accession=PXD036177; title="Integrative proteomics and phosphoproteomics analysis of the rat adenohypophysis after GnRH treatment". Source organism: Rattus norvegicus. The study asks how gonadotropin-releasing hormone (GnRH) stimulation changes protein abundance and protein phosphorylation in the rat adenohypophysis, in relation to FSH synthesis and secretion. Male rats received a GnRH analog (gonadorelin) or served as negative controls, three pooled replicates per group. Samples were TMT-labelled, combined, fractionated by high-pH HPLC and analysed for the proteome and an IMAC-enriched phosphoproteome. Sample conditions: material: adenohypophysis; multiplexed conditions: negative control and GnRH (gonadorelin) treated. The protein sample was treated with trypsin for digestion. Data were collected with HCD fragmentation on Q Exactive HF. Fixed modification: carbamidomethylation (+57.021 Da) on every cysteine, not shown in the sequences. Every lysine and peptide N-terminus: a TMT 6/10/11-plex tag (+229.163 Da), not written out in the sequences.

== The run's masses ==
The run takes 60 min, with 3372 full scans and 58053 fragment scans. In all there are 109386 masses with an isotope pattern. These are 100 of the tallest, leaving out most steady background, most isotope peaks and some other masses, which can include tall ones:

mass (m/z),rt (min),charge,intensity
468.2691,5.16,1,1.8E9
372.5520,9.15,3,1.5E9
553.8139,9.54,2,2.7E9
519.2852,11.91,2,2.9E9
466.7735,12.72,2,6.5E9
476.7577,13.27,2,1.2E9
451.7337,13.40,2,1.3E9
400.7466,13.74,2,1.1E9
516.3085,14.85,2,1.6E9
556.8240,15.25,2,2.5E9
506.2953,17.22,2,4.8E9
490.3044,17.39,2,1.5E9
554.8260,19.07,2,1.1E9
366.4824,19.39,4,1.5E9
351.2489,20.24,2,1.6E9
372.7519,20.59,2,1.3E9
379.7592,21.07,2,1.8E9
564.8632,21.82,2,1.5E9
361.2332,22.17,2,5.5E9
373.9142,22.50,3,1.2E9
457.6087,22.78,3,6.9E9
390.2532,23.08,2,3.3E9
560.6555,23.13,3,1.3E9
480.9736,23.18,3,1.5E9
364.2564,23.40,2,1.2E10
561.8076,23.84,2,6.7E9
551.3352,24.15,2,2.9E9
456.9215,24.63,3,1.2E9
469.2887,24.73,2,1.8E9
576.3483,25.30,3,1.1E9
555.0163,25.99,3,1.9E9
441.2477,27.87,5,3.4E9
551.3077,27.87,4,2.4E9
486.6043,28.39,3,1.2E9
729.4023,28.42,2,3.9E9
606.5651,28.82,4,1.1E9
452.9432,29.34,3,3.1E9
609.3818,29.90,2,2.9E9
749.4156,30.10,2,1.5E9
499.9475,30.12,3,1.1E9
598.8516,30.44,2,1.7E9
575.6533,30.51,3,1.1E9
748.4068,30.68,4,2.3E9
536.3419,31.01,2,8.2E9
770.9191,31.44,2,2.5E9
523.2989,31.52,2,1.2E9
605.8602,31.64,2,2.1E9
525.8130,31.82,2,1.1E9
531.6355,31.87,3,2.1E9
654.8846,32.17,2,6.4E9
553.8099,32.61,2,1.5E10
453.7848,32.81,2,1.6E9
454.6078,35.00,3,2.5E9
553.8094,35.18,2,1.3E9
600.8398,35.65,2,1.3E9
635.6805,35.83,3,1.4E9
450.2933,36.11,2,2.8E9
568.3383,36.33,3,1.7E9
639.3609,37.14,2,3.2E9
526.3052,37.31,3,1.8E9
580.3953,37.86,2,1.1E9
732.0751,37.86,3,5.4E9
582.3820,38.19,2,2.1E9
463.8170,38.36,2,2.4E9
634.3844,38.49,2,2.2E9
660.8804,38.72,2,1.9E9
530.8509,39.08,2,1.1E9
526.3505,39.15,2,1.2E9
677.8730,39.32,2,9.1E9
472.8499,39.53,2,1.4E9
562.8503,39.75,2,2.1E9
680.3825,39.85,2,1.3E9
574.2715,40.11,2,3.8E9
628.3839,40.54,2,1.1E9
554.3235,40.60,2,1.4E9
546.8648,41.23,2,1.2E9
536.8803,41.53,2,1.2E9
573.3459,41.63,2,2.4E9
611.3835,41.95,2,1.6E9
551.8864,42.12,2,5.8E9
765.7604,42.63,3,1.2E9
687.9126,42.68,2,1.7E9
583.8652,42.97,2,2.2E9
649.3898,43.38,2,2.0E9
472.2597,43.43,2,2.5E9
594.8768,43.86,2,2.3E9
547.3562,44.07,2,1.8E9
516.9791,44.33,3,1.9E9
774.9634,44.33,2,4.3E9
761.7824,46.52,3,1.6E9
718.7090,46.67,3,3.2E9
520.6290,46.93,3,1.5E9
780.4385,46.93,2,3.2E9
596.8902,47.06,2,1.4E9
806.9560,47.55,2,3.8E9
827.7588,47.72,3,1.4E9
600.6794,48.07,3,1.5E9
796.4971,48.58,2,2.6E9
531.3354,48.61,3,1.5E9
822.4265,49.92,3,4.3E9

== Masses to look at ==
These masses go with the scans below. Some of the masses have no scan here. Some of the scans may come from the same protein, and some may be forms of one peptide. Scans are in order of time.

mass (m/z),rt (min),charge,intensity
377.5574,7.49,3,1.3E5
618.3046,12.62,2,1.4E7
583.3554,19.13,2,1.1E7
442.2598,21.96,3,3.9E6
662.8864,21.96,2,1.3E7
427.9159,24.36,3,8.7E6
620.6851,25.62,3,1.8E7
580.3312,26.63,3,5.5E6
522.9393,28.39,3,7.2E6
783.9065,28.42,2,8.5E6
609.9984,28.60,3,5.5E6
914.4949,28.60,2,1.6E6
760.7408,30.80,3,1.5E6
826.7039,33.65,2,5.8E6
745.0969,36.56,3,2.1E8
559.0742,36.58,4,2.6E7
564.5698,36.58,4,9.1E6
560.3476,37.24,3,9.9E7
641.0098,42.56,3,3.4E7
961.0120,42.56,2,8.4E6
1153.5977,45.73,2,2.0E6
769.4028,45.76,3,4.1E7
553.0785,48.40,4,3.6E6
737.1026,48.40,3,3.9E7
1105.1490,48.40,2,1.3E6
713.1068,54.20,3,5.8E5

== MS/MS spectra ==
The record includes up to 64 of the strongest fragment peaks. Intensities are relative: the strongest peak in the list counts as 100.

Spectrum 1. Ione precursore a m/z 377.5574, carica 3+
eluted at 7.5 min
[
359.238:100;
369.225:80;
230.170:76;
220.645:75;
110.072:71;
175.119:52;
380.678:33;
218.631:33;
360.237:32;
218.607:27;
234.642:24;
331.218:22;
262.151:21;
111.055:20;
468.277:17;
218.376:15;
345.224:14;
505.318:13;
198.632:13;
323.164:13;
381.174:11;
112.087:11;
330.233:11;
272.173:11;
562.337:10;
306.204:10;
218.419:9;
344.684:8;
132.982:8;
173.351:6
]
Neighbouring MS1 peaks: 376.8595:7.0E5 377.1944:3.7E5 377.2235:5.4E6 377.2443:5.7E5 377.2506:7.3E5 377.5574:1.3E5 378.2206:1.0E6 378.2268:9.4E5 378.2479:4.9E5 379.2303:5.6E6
Explained peaks: no assignments
Top candidate: unknown

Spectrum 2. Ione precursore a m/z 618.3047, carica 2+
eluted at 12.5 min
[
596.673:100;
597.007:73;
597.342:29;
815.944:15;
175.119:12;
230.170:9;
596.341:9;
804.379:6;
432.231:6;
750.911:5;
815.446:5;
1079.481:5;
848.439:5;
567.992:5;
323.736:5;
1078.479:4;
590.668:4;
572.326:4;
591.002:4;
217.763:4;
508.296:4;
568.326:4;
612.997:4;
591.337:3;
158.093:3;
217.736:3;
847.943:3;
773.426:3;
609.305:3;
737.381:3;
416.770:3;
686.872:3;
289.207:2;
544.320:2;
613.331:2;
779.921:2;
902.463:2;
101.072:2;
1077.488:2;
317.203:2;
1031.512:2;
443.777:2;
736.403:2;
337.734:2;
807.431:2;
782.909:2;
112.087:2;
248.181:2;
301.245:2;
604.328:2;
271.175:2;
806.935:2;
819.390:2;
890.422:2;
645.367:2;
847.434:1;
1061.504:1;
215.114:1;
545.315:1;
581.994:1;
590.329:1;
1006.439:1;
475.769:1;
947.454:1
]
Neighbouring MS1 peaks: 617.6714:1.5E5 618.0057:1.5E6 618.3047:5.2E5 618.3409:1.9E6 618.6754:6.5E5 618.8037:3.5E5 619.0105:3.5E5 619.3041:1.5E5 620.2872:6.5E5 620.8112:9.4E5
Explained peaks:
R-NH3 immonium: 112.087
y1-NH3: 158.093
y1: 175.119
y2-NH3: 215.114
intact tag: 230.170
a1: 289.207
b1: 317.203
b2: 432.231
b3: 545.315
p-H2O++: 609.305
y9: 804.379
b6: 819.390
b7: 890.422
b8: 947.454
b10: 1061.504
Top candidate: SDLGCGAGGGR
Match probability: 90%
Other possibilities: nothing close
Protein: Complement C5 (C5, P08650)

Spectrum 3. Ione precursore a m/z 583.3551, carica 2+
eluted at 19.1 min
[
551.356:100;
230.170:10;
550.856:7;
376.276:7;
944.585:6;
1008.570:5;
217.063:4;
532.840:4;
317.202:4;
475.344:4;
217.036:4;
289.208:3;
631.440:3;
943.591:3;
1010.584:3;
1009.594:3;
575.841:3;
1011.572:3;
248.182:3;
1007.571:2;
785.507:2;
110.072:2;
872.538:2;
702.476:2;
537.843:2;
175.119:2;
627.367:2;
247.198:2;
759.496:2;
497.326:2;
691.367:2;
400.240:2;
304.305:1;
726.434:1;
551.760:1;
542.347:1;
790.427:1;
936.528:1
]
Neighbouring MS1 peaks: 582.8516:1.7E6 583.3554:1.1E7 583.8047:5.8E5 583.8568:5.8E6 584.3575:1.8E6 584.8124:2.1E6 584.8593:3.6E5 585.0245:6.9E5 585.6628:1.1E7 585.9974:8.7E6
Explained peaks:
intact tag: 230.170
a1: 289.208
b1: 317.202
y1: 376.276
b2-CH4SO: 400.240
y2: 475.344
p-CH4SO++: 551.356
b5-CH4SO: 627.367
y4: 631.440
b5: 691.367
y5: 702.476
b6-CH4SO: 726.434
y6-CH4SO: 785.507
b6: 790.427
Top candidate: SM[Oxidation]AGVVK
Match probability: 90%
Other possibilities: nothing close
Protein: Chmp1b protein (Chmp1b, B4F787)

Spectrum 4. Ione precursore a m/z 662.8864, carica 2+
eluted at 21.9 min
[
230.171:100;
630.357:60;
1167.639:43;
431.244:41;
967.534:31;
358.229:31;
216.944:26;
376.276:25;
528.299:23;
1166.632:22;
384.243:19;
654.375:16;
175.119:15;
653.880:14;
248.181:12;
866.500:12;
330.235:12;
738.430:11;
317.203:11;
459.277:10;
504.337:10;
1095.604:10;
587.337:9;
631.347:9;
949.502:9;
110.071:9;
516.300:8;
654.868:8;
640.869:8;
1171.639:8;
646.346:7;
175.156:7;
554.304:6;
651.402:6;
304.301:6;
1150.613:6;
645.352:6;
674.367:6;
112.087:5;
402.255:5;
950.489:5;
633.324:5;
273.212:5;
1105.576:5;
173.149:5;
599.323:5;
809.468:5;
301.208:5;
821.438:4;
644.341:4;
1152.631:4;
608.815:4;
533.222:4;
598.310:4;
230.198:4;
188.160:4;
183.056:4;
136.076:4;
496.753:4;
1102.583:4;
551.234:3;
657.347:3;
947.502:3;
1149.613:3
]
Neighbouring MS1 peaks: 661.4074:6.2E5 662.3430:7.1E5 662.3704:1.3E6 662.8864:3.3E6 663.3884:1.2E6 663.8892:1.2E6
Explained peaks:
intact tag: 230.171
a1: 330.235
b1: 358.229
y1: 376.276
b2: 459.277
y2: 504.337
b3: 516.300
b4: 587.337
y3: 651.402
p-H2O++: 653.880
p-NH3++: 654.375
b5-NH3: 657.347
b5: 674.367
y4: 738.430
y5: 809.468
b6: 821.438
y6: 866.500
b7: 949.502
y7: 967.534
Top candidate: QTGASFQK
Match probability: 99%
Other possibilities: nothing close
Protein: Secretory carrier-associated membrane protein (Scamp3, E9PTW1)

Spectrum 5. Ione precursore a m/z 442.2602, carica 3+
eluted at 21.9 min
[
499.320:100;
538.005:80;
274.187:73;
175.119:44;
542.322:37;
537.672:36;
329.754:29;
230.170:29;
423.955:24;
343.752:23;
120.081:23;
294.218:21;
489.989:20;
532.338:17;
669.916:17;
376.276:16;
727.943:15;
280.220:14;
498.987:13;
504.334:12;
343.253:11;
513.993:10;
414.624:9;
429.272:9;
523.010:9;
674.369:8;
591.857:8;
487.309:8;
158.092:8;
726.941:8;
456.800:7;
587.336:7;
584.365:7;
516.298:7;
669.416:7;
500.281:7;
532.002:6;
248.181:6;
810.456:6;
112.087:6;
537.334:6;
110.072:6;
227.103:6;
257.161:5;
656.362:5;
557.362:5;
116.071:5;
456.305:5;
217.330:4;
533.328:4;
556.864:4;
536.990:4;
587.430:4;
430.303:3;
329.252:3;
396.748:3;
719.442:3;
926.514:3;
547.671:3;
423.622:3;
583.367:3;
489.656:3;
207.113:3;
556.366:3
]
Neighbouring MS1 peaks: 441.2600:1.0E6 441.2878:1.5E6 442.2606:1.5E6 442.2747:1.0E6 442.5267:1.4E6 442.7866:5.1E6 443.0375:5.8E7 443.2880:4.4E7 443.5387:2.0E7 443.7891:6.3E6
Same neutral mass as scan 4, at another charge and at about the same time. Shared peaks include scan 4's b3, b4, b5, y1 and y2.
Explained peaks:
F immonium: 120.081
intact tag: 230.170
y1: 376.276
y2-NH3: 487.309
y2: 504.334
b3: 516.298
b4: 587.336
b5-H2O: 656.362
b5: 674.369
Top candidate: QTGASFQK
Match probability: 90%
Other possibilities: nothing close
Protein: Secretory carrier-associated membrane protein (Scamp3, E9PTW1)

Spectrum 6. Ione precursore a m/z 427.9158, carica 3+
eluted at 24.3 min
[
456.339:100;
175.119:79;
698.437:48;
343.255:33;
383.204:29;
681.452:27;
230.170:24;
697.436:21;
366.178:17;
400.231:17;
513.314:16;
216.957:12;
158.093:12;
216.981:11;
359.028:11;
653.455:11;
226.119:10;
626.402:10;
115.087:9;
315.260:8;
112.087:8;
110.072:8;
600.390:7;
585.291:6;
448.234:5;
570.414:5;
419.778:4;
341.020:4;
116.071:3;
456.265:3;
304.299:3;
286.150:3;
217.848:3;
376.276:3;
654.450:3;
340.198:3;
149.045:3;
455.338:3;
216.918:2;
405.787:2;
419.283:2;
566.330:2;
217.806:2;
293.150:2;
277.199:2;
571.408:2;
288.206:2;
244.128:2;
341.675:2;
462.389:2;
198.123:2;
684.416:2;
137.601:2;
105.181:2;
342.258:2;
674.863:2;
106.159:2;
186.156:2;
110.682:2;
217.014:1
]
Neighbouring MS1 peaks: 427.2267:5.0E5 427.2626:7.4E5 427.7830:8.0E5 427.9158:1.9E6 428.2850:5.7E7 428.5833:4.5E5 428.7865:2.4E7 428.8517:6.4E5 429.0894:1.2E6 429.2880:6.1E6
Explained peaks:
H immonium: 110.072
R-NH3 immonium: 112.087
y1-NH3: 158.093
y1: 175.119
intact tag: 230.170
y2: 288.206
y4++: 293.150
y5++: 341.675
y3: 448.234
y4: 585.291
b4: 600.390
b5: 697.436
Top candidate: VTIGPHCIR
Match probability: 95%
Other possibilities: nothing close
Protein: Complement C5 (C5, P08650)

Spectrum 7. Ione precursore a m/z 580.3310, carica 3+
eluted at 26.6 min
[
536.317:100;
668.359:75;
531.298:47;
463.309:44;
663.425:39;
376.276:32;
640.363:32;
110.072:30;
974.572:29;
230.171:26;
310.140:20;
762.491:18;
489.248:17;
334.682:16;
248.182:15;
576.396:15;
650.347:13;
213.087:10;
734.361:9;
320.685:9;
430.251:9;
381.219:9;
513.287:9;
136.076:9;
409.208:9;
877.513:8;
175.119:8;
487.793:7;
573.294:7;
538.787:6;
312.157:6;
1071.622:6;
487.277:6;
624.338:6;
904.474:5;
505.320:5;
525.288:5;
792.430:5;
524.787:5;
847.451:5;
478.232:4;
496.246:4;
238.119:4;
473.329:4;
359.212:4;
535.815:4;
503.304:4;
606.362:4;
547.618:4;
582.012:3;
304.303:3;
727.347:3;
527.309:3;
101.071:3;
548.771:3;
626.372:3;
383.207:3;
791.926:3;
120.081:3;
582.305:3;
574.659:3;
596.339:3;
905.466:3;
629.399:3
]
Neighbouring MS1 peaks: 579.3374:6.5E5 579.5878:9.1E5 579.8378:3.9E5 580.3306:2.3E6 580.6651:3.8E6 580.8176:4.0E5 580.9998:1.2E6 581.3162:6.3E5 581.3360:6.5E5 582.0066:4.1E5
Explained peaks:
H immonium: 110.072
PD internal: 213.087
intact tag: 230.171
PPD internal: 310.140
PDV internal: 312.157
b4++: 334.682
b1: 359.212
y1: 376.276
b5++: 383.207
PPDV internal: 409.208
b2: 430.251
y2: 463.309
y7++: 487.793
b7++: 489.248
a3: 503.304
b3-H2O: 513.287
y8-H2O++: 527.309
b3: 531.298
y8++: 536.317
b8++: 538.787
b9-H2O++: 573.294
p-NH3+++: 574.659
y3: 576.396
b9++: 582.305
y9-NH3++: 596.339
a4: 640.363
b4-H2O: 650.347
y4: 663.425
b4: 668.359
y5: 762.491
y6: 877.513
y7: 974.572
y8: 1071.622
Top candidate: EATHPPDVSISK
Match probability: 99%
Other possibilities: nothing close
Protein: Transforming, acidic coiled-coil containing protein 2 (Tacc2, A0A0G2K598)

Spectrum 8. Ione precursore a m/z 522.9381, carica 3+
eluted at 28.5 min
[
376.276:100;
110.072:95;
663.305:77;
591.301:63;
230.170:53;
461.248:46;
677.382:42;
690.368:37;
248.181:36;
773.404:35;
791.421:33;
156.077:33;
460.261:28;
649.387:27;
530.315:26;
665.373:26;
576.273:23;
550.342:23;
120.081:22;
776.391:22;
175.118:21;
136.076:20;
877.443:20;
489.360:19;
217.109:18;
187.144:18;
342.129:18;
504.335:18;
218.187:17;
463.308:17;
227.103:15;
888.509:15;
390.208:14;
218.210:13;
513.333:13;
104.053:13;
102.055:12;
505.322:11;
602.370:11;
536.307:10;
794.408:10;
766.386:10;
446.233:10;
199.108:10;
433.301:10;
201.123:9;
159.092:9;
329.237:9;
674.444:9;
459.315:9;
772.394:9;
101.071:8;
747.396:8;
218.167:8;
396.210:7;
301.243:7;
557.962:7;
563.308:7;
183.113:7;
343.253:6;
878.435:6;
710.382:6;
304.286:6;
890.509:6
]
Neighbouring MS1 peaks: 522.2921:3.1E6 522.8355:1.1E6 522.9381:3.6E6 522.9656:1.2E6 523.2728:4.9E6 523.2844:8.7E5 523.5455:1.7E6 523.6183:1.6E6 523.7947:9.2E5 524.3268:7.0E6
Explained peaks:
Q immonium: 101.071
E immonium: 102.055
M immonium: 104.053
y1: 175.118
intact tag: 230.170
y3: 390.208
b2: 460.261
y4: 461.248
a3: 563.308
y5: 576.273
b3: 591.301
y6: 663.305
b4: 690.368
b5-H2O: 773.404
y7: 776.391
b5: 791.421
y8: 877.443
Top candidate: TEMVTISDASQR
Match probability: 99%
Other possibilities: nothing close
Protein: Erythrocyte membrane protein band 4.1-like 2 (Epb41l2, A0A0G2K162)

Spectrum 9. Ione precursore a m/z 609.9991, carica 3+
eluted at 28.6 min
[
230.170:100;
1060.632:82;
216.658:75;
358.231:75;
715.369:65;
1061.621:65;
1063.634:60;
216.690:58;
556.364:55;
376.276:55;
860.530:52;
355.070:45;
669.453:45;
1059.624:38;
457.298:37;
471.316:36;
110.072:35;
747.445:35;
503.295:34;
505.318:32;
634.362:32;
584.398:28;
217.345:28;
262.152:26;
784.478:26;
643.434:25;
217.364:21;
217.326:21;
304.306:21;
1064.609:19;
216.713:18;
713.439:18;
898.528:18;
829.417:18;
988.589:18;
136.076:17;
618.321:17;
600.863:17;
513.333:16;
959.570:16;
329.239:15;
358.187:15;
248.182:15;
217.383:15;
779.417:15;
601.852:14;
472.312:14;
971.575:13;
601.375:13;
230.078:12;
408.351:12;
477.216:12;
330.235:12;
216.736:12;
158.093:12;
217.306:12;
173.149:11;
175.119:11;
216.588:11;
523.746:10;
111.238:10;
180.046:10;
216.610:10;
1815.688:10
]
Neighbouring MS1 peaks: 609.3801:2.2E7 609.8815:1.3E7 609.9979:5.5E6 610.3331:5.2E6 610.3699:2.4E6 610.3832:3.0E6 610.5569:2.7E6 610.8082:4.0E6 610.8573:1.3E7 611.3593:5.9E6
Explained peaks:
y1-NH3: 158.093
y1: 175.119
intact tag: 230.170
y2: 262.152
a1: 330.235
y6++: 358.187
b1: 358.231
b2: 457.298
y4: 503.295
b3: 556.364
y5: 618.321
b4: 669.453
y6: 715.369
b5: 784.478
y7: 829.417
b6: 898.528
Top candidate: QVVIDNTNPDIQSR
Match probability: 99%
Other possibilities: nothing close
Protein: Polynucleotide kinase 3'-phosphatase (Pnkp, A0A0G2JUH4)

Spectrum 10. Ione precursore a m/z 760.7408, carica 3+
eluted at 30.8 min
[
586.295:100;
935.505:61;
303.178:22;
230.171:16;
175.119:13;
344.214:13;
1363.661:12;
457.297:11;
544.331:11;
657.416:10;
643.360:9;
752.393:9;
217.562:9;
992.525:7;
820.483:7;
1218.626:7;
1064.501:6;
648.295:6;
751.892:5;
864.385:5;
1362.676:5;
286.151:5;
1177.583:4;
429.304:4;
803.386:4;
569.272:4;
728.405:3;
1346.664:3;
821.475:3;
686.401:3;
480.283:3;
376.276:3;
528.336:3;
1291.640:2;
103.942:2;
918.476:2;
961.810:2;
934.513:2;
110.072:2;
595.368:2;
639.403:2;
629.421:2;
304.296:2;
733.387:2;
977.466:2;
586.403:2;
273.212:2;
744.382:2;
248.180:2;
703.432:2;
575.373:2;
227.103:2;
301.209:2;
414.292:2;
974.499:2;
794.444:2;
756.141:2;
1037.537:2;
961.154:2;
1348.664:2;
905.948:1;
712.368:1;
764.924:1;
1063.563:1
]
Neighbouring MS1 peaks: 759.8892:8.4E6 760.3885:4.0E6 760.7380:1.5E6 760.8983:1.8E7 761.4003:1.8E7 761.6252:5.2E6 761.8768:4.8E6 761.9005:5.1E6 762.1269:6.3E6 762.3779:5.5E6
Explained peaks: no assignments
Top candidate: unidentified
A peptide near this m/z would explain some peaks: NLSIYDGPEQR (2+, m/z 760.90): y1 175.119, y2 303.178, b2 457.297, b3 544.331, y5 586.295, b4 657.416, y7 864.385, b6 935.505, y8 977.466, b7 992.525, y9 1064.501, y10 1177.583, b9 1218.626

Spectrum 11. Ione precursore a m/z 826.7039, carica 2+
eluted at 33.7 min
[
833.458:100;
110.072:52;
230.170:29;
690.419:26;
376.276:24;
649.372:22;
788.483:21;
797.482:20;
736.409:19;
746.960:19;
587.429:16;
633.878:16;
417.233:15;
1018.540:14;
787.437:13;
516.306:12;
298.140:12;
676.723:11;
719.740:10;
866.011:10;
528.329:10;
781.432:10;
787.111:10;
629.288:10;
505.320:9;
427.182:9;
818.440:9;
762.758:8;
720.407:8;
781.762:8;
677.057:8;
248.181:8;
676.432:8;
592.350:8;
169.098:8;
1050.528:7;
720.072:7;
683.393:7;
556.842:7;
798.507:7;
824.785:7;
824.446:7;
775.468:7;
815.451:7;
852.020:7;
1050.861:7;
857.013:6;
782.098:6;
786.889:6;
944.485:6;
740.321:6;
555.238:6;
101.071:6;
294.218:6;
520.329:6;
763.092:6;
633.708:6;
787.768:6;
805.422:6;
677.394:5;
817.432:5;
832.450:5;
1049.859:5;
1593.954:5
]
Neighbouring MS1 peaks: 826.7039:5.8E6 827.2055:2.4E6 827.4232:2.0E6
Explained peaks: no assignments
Top candidate: no confident match

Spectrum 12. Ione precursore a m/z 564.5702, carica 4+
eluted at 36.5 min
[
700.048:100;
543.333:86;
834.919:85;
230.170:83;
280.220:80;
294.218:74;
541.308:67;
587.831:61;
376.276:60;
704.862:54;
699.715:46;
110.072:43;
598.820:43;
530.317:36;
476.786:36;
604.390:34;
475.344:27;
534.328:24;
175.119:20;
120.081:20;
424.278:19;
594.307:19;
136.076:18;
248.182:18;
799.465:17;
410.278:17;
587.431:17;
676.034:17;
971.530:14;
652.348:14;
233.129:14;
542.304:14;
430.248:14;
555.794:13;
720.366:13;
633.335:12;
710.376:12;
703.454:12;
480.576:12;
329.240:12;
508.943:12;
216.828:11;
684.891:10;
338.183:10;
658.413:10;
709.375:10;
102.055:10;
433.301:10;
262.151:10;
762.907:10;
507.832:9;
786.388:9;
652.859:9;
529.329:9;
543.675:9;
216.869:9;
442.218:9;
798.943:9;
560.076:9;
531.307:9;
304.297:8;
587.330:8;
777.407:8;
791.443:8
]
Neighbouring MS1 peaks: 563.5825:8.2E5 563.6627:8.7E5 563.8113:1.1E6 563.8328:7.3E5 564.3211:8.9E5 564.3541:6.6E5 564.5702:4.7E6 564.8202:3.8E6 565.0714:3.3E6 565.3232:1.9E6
Explained peaks: no assignments
Top candidate: unassigned

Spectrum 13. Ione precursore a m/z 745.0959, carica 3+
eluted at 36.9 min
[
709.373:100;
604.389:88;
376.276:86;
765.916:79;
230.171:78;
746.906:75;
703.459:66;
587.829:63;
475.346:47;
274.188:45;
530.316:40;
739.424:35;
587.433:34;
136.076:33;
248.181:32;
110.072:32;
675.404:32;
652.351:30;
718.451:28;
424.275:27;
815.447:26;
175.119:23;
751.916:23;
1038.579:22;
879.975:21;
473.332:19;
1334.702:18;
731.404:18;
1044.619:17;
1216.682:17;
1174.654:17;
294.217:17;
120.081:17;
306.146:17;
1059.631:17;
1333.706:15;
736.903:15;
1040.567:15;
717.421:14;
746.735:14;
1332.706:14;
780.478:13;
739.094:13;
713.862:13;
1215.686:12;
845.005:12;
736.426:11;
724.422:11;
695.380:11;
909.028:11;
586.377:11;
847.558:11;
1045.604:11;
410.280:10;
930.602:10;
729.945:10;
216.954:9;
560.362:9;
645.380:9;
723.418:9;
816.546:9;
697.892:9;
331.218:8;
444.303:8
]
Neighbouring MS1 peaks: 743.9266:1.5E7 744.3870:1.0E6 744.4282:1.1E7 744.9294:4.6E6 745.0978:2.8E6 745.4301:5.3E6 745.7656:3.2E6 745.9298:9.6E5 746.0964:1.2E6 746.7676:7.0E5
Explained peaks:
Y immonium: 136.076
intact tag: 230.171
b1++: 294.217
y1: 376.276
b3++: 424.275
y2: 475.346
b5++: 530.316
y3-H2O: 586.377
b1: 587.433
b6++: 587.829
y3: 604.389
b7++: 652.351
y4: 703.459
b8++: 709.373
p-H2O+++: 739.094
p-NH3+++: 739.424
b9++: 765.916
b10++: 815.447
y5: 816.546
b3: 847.558
b11++: 879.975
b5: 1059.631
b6: 1174.654
Top candidate: KPYPDDENLVEVK
Match probability: 99%
Other possibilities: nothing close
Protein: Aminopeptidase (Npepps, F1M9V7)

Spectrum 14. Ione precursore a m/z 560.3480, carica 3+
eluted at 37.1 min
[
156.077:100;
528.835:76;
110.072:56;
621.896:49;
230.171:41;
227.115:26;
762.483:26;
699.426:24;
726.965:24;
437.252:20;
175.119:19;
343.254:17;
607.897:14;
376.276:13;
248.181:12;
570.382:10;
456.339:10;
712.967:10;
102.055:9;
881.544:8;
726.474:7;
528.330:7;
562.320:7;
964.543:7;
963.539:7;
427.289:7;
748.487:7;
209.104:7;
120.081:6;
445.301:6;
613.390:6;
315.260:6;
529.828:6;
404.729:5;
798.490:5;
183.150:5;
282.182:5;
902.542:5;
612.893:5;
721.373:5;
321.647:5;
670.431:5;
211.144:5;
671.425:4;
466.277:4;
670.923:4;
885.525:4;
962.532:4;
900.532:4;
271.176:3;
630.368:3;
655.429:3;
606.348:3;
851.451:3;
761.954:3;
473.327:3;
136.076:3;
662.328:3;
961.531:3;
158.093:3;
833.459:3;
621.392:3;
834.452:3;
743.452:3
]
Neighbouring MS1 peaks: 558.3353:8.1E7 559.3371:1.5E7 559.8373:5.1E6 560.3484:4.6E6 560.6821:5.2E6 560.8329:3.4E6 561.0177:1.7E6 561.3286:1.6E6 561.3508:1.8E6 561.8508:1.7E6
Explained peaks: no assignments
Top candidate: unknown

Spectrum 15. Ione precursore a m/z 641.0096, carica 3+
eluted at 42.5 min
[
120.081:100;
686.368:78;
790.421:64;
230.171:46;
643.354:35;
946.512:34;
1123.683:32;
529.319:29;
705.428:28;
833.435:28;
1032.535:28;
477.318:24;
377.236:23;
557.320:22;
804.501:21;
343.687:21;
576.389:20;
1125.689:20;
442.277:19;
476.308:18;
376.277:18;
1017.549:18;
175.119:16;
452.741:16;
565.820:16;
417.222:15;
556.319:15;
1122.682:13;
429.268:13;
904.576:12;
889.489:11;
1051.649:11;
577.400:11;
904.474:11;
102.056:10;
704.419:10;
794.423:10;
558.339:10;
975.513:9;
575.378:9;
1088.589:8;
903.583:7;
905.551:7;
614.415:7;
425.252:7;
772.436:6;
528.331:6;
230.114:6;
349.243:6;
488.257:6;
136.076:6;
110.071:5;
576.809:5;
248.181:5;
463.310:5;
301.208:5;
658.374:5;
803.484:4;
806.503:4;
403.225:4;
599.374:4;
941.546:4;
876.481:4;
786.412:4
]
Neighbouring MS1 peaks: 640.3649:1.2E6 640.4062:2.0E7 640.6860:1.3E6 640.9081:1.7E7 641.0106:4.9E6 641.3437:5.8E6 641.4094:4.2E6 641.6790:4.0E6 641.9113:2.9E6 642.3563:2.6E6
Explained peaks:
E immonium: 102.056
F immonium: 120.081
y1: 175.119
intact tag: 230.171
b1: 301.208
y4-NH3: 425.252
b2: 429.268
y4: 442.277
y5: 556.319
b3: 557.320
y6: 643.354
a4: 658.374
b4: 686.368
y7: 790.421
b5: 833.435
a6: 876.481
y8: 889.489
b6: 904.474
y9: 946.512
b7: 975.513
y10: 1017.549
b8: 1032.535
y11: 1088.589
Top candidate: AQQEFAAGVFSNPAVR
Match probability: 99%
Other possibilities: nothing close
Protein: Secretory carrier-associated membrane protein (Scamp3, E9PTW1)

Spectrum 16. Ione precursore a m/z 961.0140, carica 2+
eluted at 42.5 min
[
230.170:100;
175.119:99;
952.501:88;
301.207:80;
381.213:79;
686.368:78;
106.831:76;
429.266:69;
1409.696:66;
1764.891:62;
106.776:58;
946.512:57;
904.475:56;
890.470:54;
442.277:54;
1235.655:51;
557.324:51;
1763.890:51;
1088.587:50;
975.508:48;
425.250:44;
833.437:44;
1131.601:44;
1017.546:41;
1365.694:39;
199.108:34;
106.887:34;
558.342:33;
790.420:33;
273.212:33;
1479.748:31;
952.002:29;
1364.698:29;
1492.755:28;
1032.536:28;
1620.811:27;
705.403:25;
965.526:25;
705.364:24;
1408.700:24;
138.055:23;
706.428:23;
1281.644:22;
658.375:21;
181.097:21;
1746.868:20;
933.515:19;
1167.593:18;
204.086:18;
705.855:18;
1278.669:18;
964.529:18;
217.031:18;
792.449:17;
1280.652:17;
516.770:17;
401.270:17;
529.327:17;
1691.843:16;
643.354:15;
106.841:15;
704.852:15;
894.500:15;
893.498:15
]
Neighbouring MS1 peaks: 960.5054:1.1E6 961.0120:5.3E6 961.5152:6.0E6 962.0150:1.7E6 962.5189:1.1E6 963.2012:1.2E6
The same neutral mass as scan 15, in a different charge state and at about the same time. The peaks in common include that scan's b8, y1, y4, y6, y7, y9, y10 and y11.
Explained peaks:
y1: 175.119
intact tag: 230.170
a1: 273.212
b1: 301.207
a2: 401.270
y4-NH3: 425.250
b2: 429.266
y4: 442.277
a3: 529.327
b3: 557.324
y6: 643.354
a4: 658.375
b4: 686.368
y7: 790.420
b5: 833.437
b6: 904.475
y9: 946.512
p-H2O++: 952.002
p-NH3++: 952.501
b7: 975.508
y10: 1017.546
b8: 1032.536
y11: 1088.587
b9: 1131.601
y12: 1235.655
b10: 1278.669
y13: 1364.698
b11: 1365.694
b12: 1479.748
y14: 1492.755
y15: 1620.811
Top candidate: AQQEFAAGVFSNPAVR
Match probability: 99%
Other possibilities: nothing close
Protein: Secretory carrier-associated membrane protein (Scamp3, E9PTW1)

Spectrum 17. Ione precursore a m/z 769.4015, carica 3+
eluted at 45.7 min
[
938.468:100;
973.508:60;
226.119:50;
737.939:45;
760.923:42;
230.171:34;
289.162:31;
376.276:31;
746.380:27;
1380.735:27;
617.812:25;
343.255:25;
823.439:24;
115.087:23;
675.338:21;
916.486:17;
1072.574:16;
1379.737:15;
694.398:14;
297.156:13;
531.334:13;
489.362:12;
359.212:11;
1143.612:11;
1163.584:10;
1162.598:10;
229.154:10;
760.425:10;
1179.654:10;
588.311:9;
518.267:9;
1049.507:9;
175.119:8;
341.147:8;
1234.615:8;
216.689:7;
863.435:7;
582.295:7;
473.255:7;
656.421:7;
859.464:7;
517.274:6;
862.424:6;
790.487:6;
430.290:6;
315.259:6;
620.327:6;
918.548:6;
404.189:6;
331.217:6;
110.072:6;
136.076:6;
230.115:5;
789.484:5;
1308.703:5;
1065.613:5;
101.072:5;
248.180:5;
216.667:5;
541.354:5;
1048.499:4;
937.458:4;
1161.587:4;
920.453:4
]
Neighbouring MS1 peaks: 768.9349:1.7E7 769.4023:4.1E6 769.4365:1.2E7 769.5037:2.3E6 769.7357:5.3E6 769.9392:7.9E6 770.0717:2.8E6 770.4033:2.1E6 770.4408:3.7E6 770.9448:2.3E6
Explained peaks:
Q immonium: 101.072
Y immonium: 136.076
y1: 175.119
PQ internal: 226.119
ASA internal: 230.115
intact tag: 230.171
y2: 289.162
PQA internal: 297.156
b1: 331.217
DPQ internal: 341.147
y3: 404.189
b2: 430.290
y4: 517.274
b3: 531.334
y5: 588.311
y6: 675.338
b4: 694.398
y7: 746.380
b5: 823.439
y8: 859.464
y9: 916.486
b6-H2O: 920.453
b6: 938.468
y10: 973.508
y11: 1072.574
y12: 1143.612
b8: 1163.584
b9: 1234.615
Top candidate: TVTYEDPQAVGGLASALDNR
Match probability: 99%
Other possibilities: nothing close
Protein: Target of myb1 like 2 membrane trafficking protein (Tom1l2, A0A8I5ZP70)

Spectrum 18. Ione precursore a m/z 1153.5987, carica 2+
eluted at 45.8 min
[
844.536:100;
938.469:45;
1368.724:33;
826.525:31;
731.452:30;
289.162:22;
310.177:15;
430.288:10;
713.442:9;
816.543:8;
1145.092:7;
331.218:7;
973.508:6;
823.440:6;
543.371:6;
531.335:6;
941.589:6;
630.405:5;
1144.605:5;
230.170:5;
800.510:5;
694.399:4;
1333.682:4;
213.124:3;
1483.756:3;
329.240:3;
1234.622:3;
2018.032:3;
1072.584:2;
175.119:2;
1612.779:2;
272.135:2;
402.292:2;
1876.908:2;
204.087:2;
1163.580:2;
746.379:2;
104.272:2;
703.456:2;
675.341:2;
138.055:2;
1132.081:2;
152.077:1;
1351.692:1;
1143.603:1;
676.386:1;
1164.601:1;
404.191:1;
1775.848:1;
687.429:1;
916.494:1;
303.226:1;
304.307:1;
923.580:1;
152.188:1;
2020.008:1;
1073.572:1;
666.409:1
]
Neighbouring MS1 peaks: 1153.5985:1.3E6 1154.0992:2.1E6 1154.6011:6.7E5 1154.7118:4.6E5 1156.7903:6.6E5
The same neutral mass as scan 17, at another charge and at about the same time. Shared peaks include scan 17's y2, y3, y6, y7, y9, y10, y11 and y12.
Explained peaks:
y1: 175.119
intact tag: 230.170
y2-NH3: 272.135
y2: 289.162
a1: 303.226
b1: 331.218
a2: 402.292
y3: 404.191
b2: 430.288
b3: 531.335
y6: 675.341
b4-H2O: 676.386
b4: 694.399
y7: 746.379
b5: 823.440
y9: 916.494
b6: 938.469
y10: 973.508
y11: 1072.584
y12: 1143.603
p-H2O++: 1144.605
p-NH3++: 1145.092
b8: 1163.580
b9: 1234.622
b10: 1333.682
y14-NH3: 1351.692
y14: 1368.724
y15: 1483.756
y16: 1612.779
y17: 1775.848
y18: 1876.908
b18: 2018.032
Top candidate: TVTYEDPQAVGGLASALDNR
Match probability: 99%
Other possibilities: nothing close
Protein: Target of myb1 like 2 membrane trafficking protein (Tom1l2, A0A8I5ZP70)

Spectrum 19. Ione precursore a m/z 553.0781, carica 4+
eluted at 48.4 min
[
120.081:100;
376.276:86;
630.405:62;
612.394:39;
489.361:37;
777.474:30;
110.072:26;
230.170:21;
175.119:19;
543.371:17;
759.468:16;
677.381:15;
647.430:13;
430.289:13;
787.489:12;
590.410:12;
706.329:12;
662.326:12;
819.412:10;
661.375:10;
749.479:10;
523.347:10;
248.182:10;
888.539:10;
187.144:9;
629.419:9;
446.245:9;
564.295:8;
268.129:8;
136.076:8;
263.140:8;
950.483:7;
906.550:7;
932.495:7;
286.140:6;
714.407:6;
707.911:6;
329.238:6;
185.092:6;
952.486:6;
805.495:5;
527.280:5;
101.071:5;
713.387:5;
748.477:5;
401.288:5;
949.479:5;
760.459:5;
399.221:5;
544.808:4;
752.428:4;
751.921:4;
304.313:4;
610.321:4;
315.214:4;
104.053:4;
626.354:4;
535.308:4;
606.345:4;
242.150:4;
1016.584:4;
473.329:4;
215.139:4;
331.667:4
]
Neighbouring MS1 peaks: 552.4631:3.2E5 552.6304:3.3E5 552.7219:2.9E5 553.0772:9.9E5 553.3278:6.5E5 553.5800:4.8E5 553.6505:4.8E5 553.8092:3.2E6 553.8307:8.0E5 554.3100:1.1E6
Explained peaks:
Q immonium: 101.071
F immonium: 120.081
PS internal: 185.092
TL-CO internal: 187.144
TL internal: 215.139
intact tag: 230.170
LQ internal: 242.150
PST-H2O internal: 268.129
PST internal: 286.140
y4-H2O++: 315.214
b1: 329.238
y1: 376.276
b2: 430.289
y2: 489.361
PSTLQ internal: 527.280
b3: 543.371
y3: 590.410
b4-H2O: 612.394
y4-H2O: 629.419
b4: 630.405
y4: 647.430
y12-H2O++: 707.911
y5: 748.477
a5: 749.479
b5-H2O: 759.468
b5: 777.474
y6-H2O: 787.489
y6: 805.495
y7-H2O: 888.539
y7: 906.550
y8-H2O: 1016.584
Top candidate: VTLSFPSTLQTGTGTLK
Match probability: 99%
Other possibilities: nothing close
Protein: Aminopeptidase (Npepps, F1M9V7)
Probable co-eluting peptide: TDMELLR (2+, m/z 553.81): y1 175.119, y3 401.288, b2 446.245, y5 661.375, b4 706.329, b5 819.412, b6 932.495

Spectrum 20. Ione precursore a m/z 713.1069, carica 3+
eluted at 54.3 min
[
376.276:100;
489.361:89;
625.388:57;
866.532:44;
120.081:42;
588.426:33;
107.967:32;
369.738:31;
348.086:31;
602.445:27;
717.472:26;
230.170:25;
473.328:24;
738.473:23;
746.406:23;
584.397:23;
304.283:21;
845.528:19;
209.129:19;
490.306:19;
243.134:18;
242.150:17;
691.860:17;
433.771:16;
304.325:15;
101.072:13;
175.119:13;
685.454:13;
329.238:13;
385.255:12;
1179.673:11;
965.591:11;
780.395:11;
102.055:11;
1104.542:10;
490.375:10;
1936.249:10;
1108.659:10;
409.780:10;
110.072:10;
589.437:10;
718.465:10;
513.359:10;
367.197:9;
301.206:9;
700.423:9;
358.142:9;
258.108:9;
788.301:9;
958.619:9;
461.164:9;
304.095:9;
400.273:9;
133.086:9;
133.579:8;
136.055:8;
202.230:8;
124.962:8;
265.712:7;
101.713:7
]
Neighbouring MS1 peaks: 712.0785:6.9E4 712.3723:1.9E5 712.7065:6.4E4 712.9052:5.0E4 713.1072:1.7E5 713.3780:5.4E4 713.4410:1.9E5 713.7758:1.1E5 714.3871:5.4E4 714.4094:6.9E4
Explained peaks:
Q immonium: 101.072
E immonium: 102.055
intact tag: 230.170
b1: 301.206
y1: 376.276
y2: 489.361
y3: 588.426
b5: 625.388
y10++: 700.423
y4: 717.472
b6: 738.473
y5: 845.528
b7: 866.532
y6: 958.619
b9: 1108.659
Top candidate: APGAVLQIEALQEVLK
Match probability: 99%
Other possibilities: nothing close
Protein: Cocaine- and amphetamine-regulated transcript protein (Cartpt, P49192)

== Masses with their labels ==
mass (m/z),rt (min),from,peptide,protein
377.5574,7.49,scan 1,unknown,-
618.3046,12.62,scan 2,SDLGCGAGGGR,C5
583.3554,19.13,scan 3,SM[Oxidation]AGVVK,Chmp1b
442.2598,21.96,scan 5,QTGASFQK,Scamp3
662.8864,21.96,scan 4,QTGASFQK,Scamp3
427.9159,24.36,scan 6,VTIGPHCIR,C5
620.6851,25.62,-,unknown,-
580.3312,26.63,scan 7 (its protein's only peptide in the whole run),EATHPPDVSISK,Tacc2 (rests on one peptide)
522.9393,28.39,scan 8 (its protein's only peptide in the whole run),TEMVTISDASQR,Epb41l2 (rests on one peptide)
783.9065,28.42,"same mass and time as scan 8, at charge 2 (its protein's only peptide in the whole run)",TEMVTISDASQR,Epb41l2 (rests on one peptide)
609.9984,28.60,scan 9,QVVIDNTNPDIQSR,Pnkp
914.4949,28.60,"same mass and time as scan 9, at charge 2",QVVIDNTNPDIQSR,Pnkp
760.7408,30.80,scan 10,unknown,-
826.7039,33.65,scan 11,unknown,-
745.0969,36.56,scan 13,KPYPDDENLVEVK,Npepps
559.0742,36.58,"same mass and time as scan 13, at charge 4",KPYPDDENLVEVK,Npepps
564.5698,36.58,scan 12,unknown,-
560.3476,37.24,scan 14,unknown,-
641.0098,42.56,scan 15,AQQEFAAGVFSNPAVR,Scamp3
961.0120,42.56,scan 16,AQQEFAAGVFSNPAVR,Scamp3
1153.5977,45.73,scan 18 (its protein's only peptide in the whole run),TVTYEDPQAVGGLASALDNR,Tom1l2 (rests on one peptide)
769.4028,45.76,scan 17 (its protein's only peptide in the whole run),TVTYEDPQAVGGLASALDNR,Tom1l2 (rests on one peptide)
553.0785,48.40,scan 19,VTLSFPSTLQTGTGTLK,Npepps
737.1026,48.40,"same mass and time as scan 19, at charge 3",VTLSFPSTLQTGTGTLK,Npepps
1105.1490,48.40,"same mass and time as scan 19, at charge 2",VTLSFPSTLQTGTGTLK,Npepps
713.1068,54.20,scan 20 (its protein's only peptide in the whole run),APGAVLQIEALQEVLK,Cartpt (rests on one peptide)

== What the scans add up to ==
- Scans 2 and 6: 2 peptides of Complement C5 (C5, P08650). These scans cover residues 631-641 and 722-730 of its 1681 residues.
- Scans 4, 5, 15 and 16: 2 peptides of Secretory carrier-associated membrane protein (Scamp3, E9PTW1). These scans cover residues 309-332 of its 350 residues.
- Scans 13 and 19: 2 peptides of Aminopeptidase (Npepps, F1M9V7). These scans cover residues 130-146 and 223-235 of its 920 residues.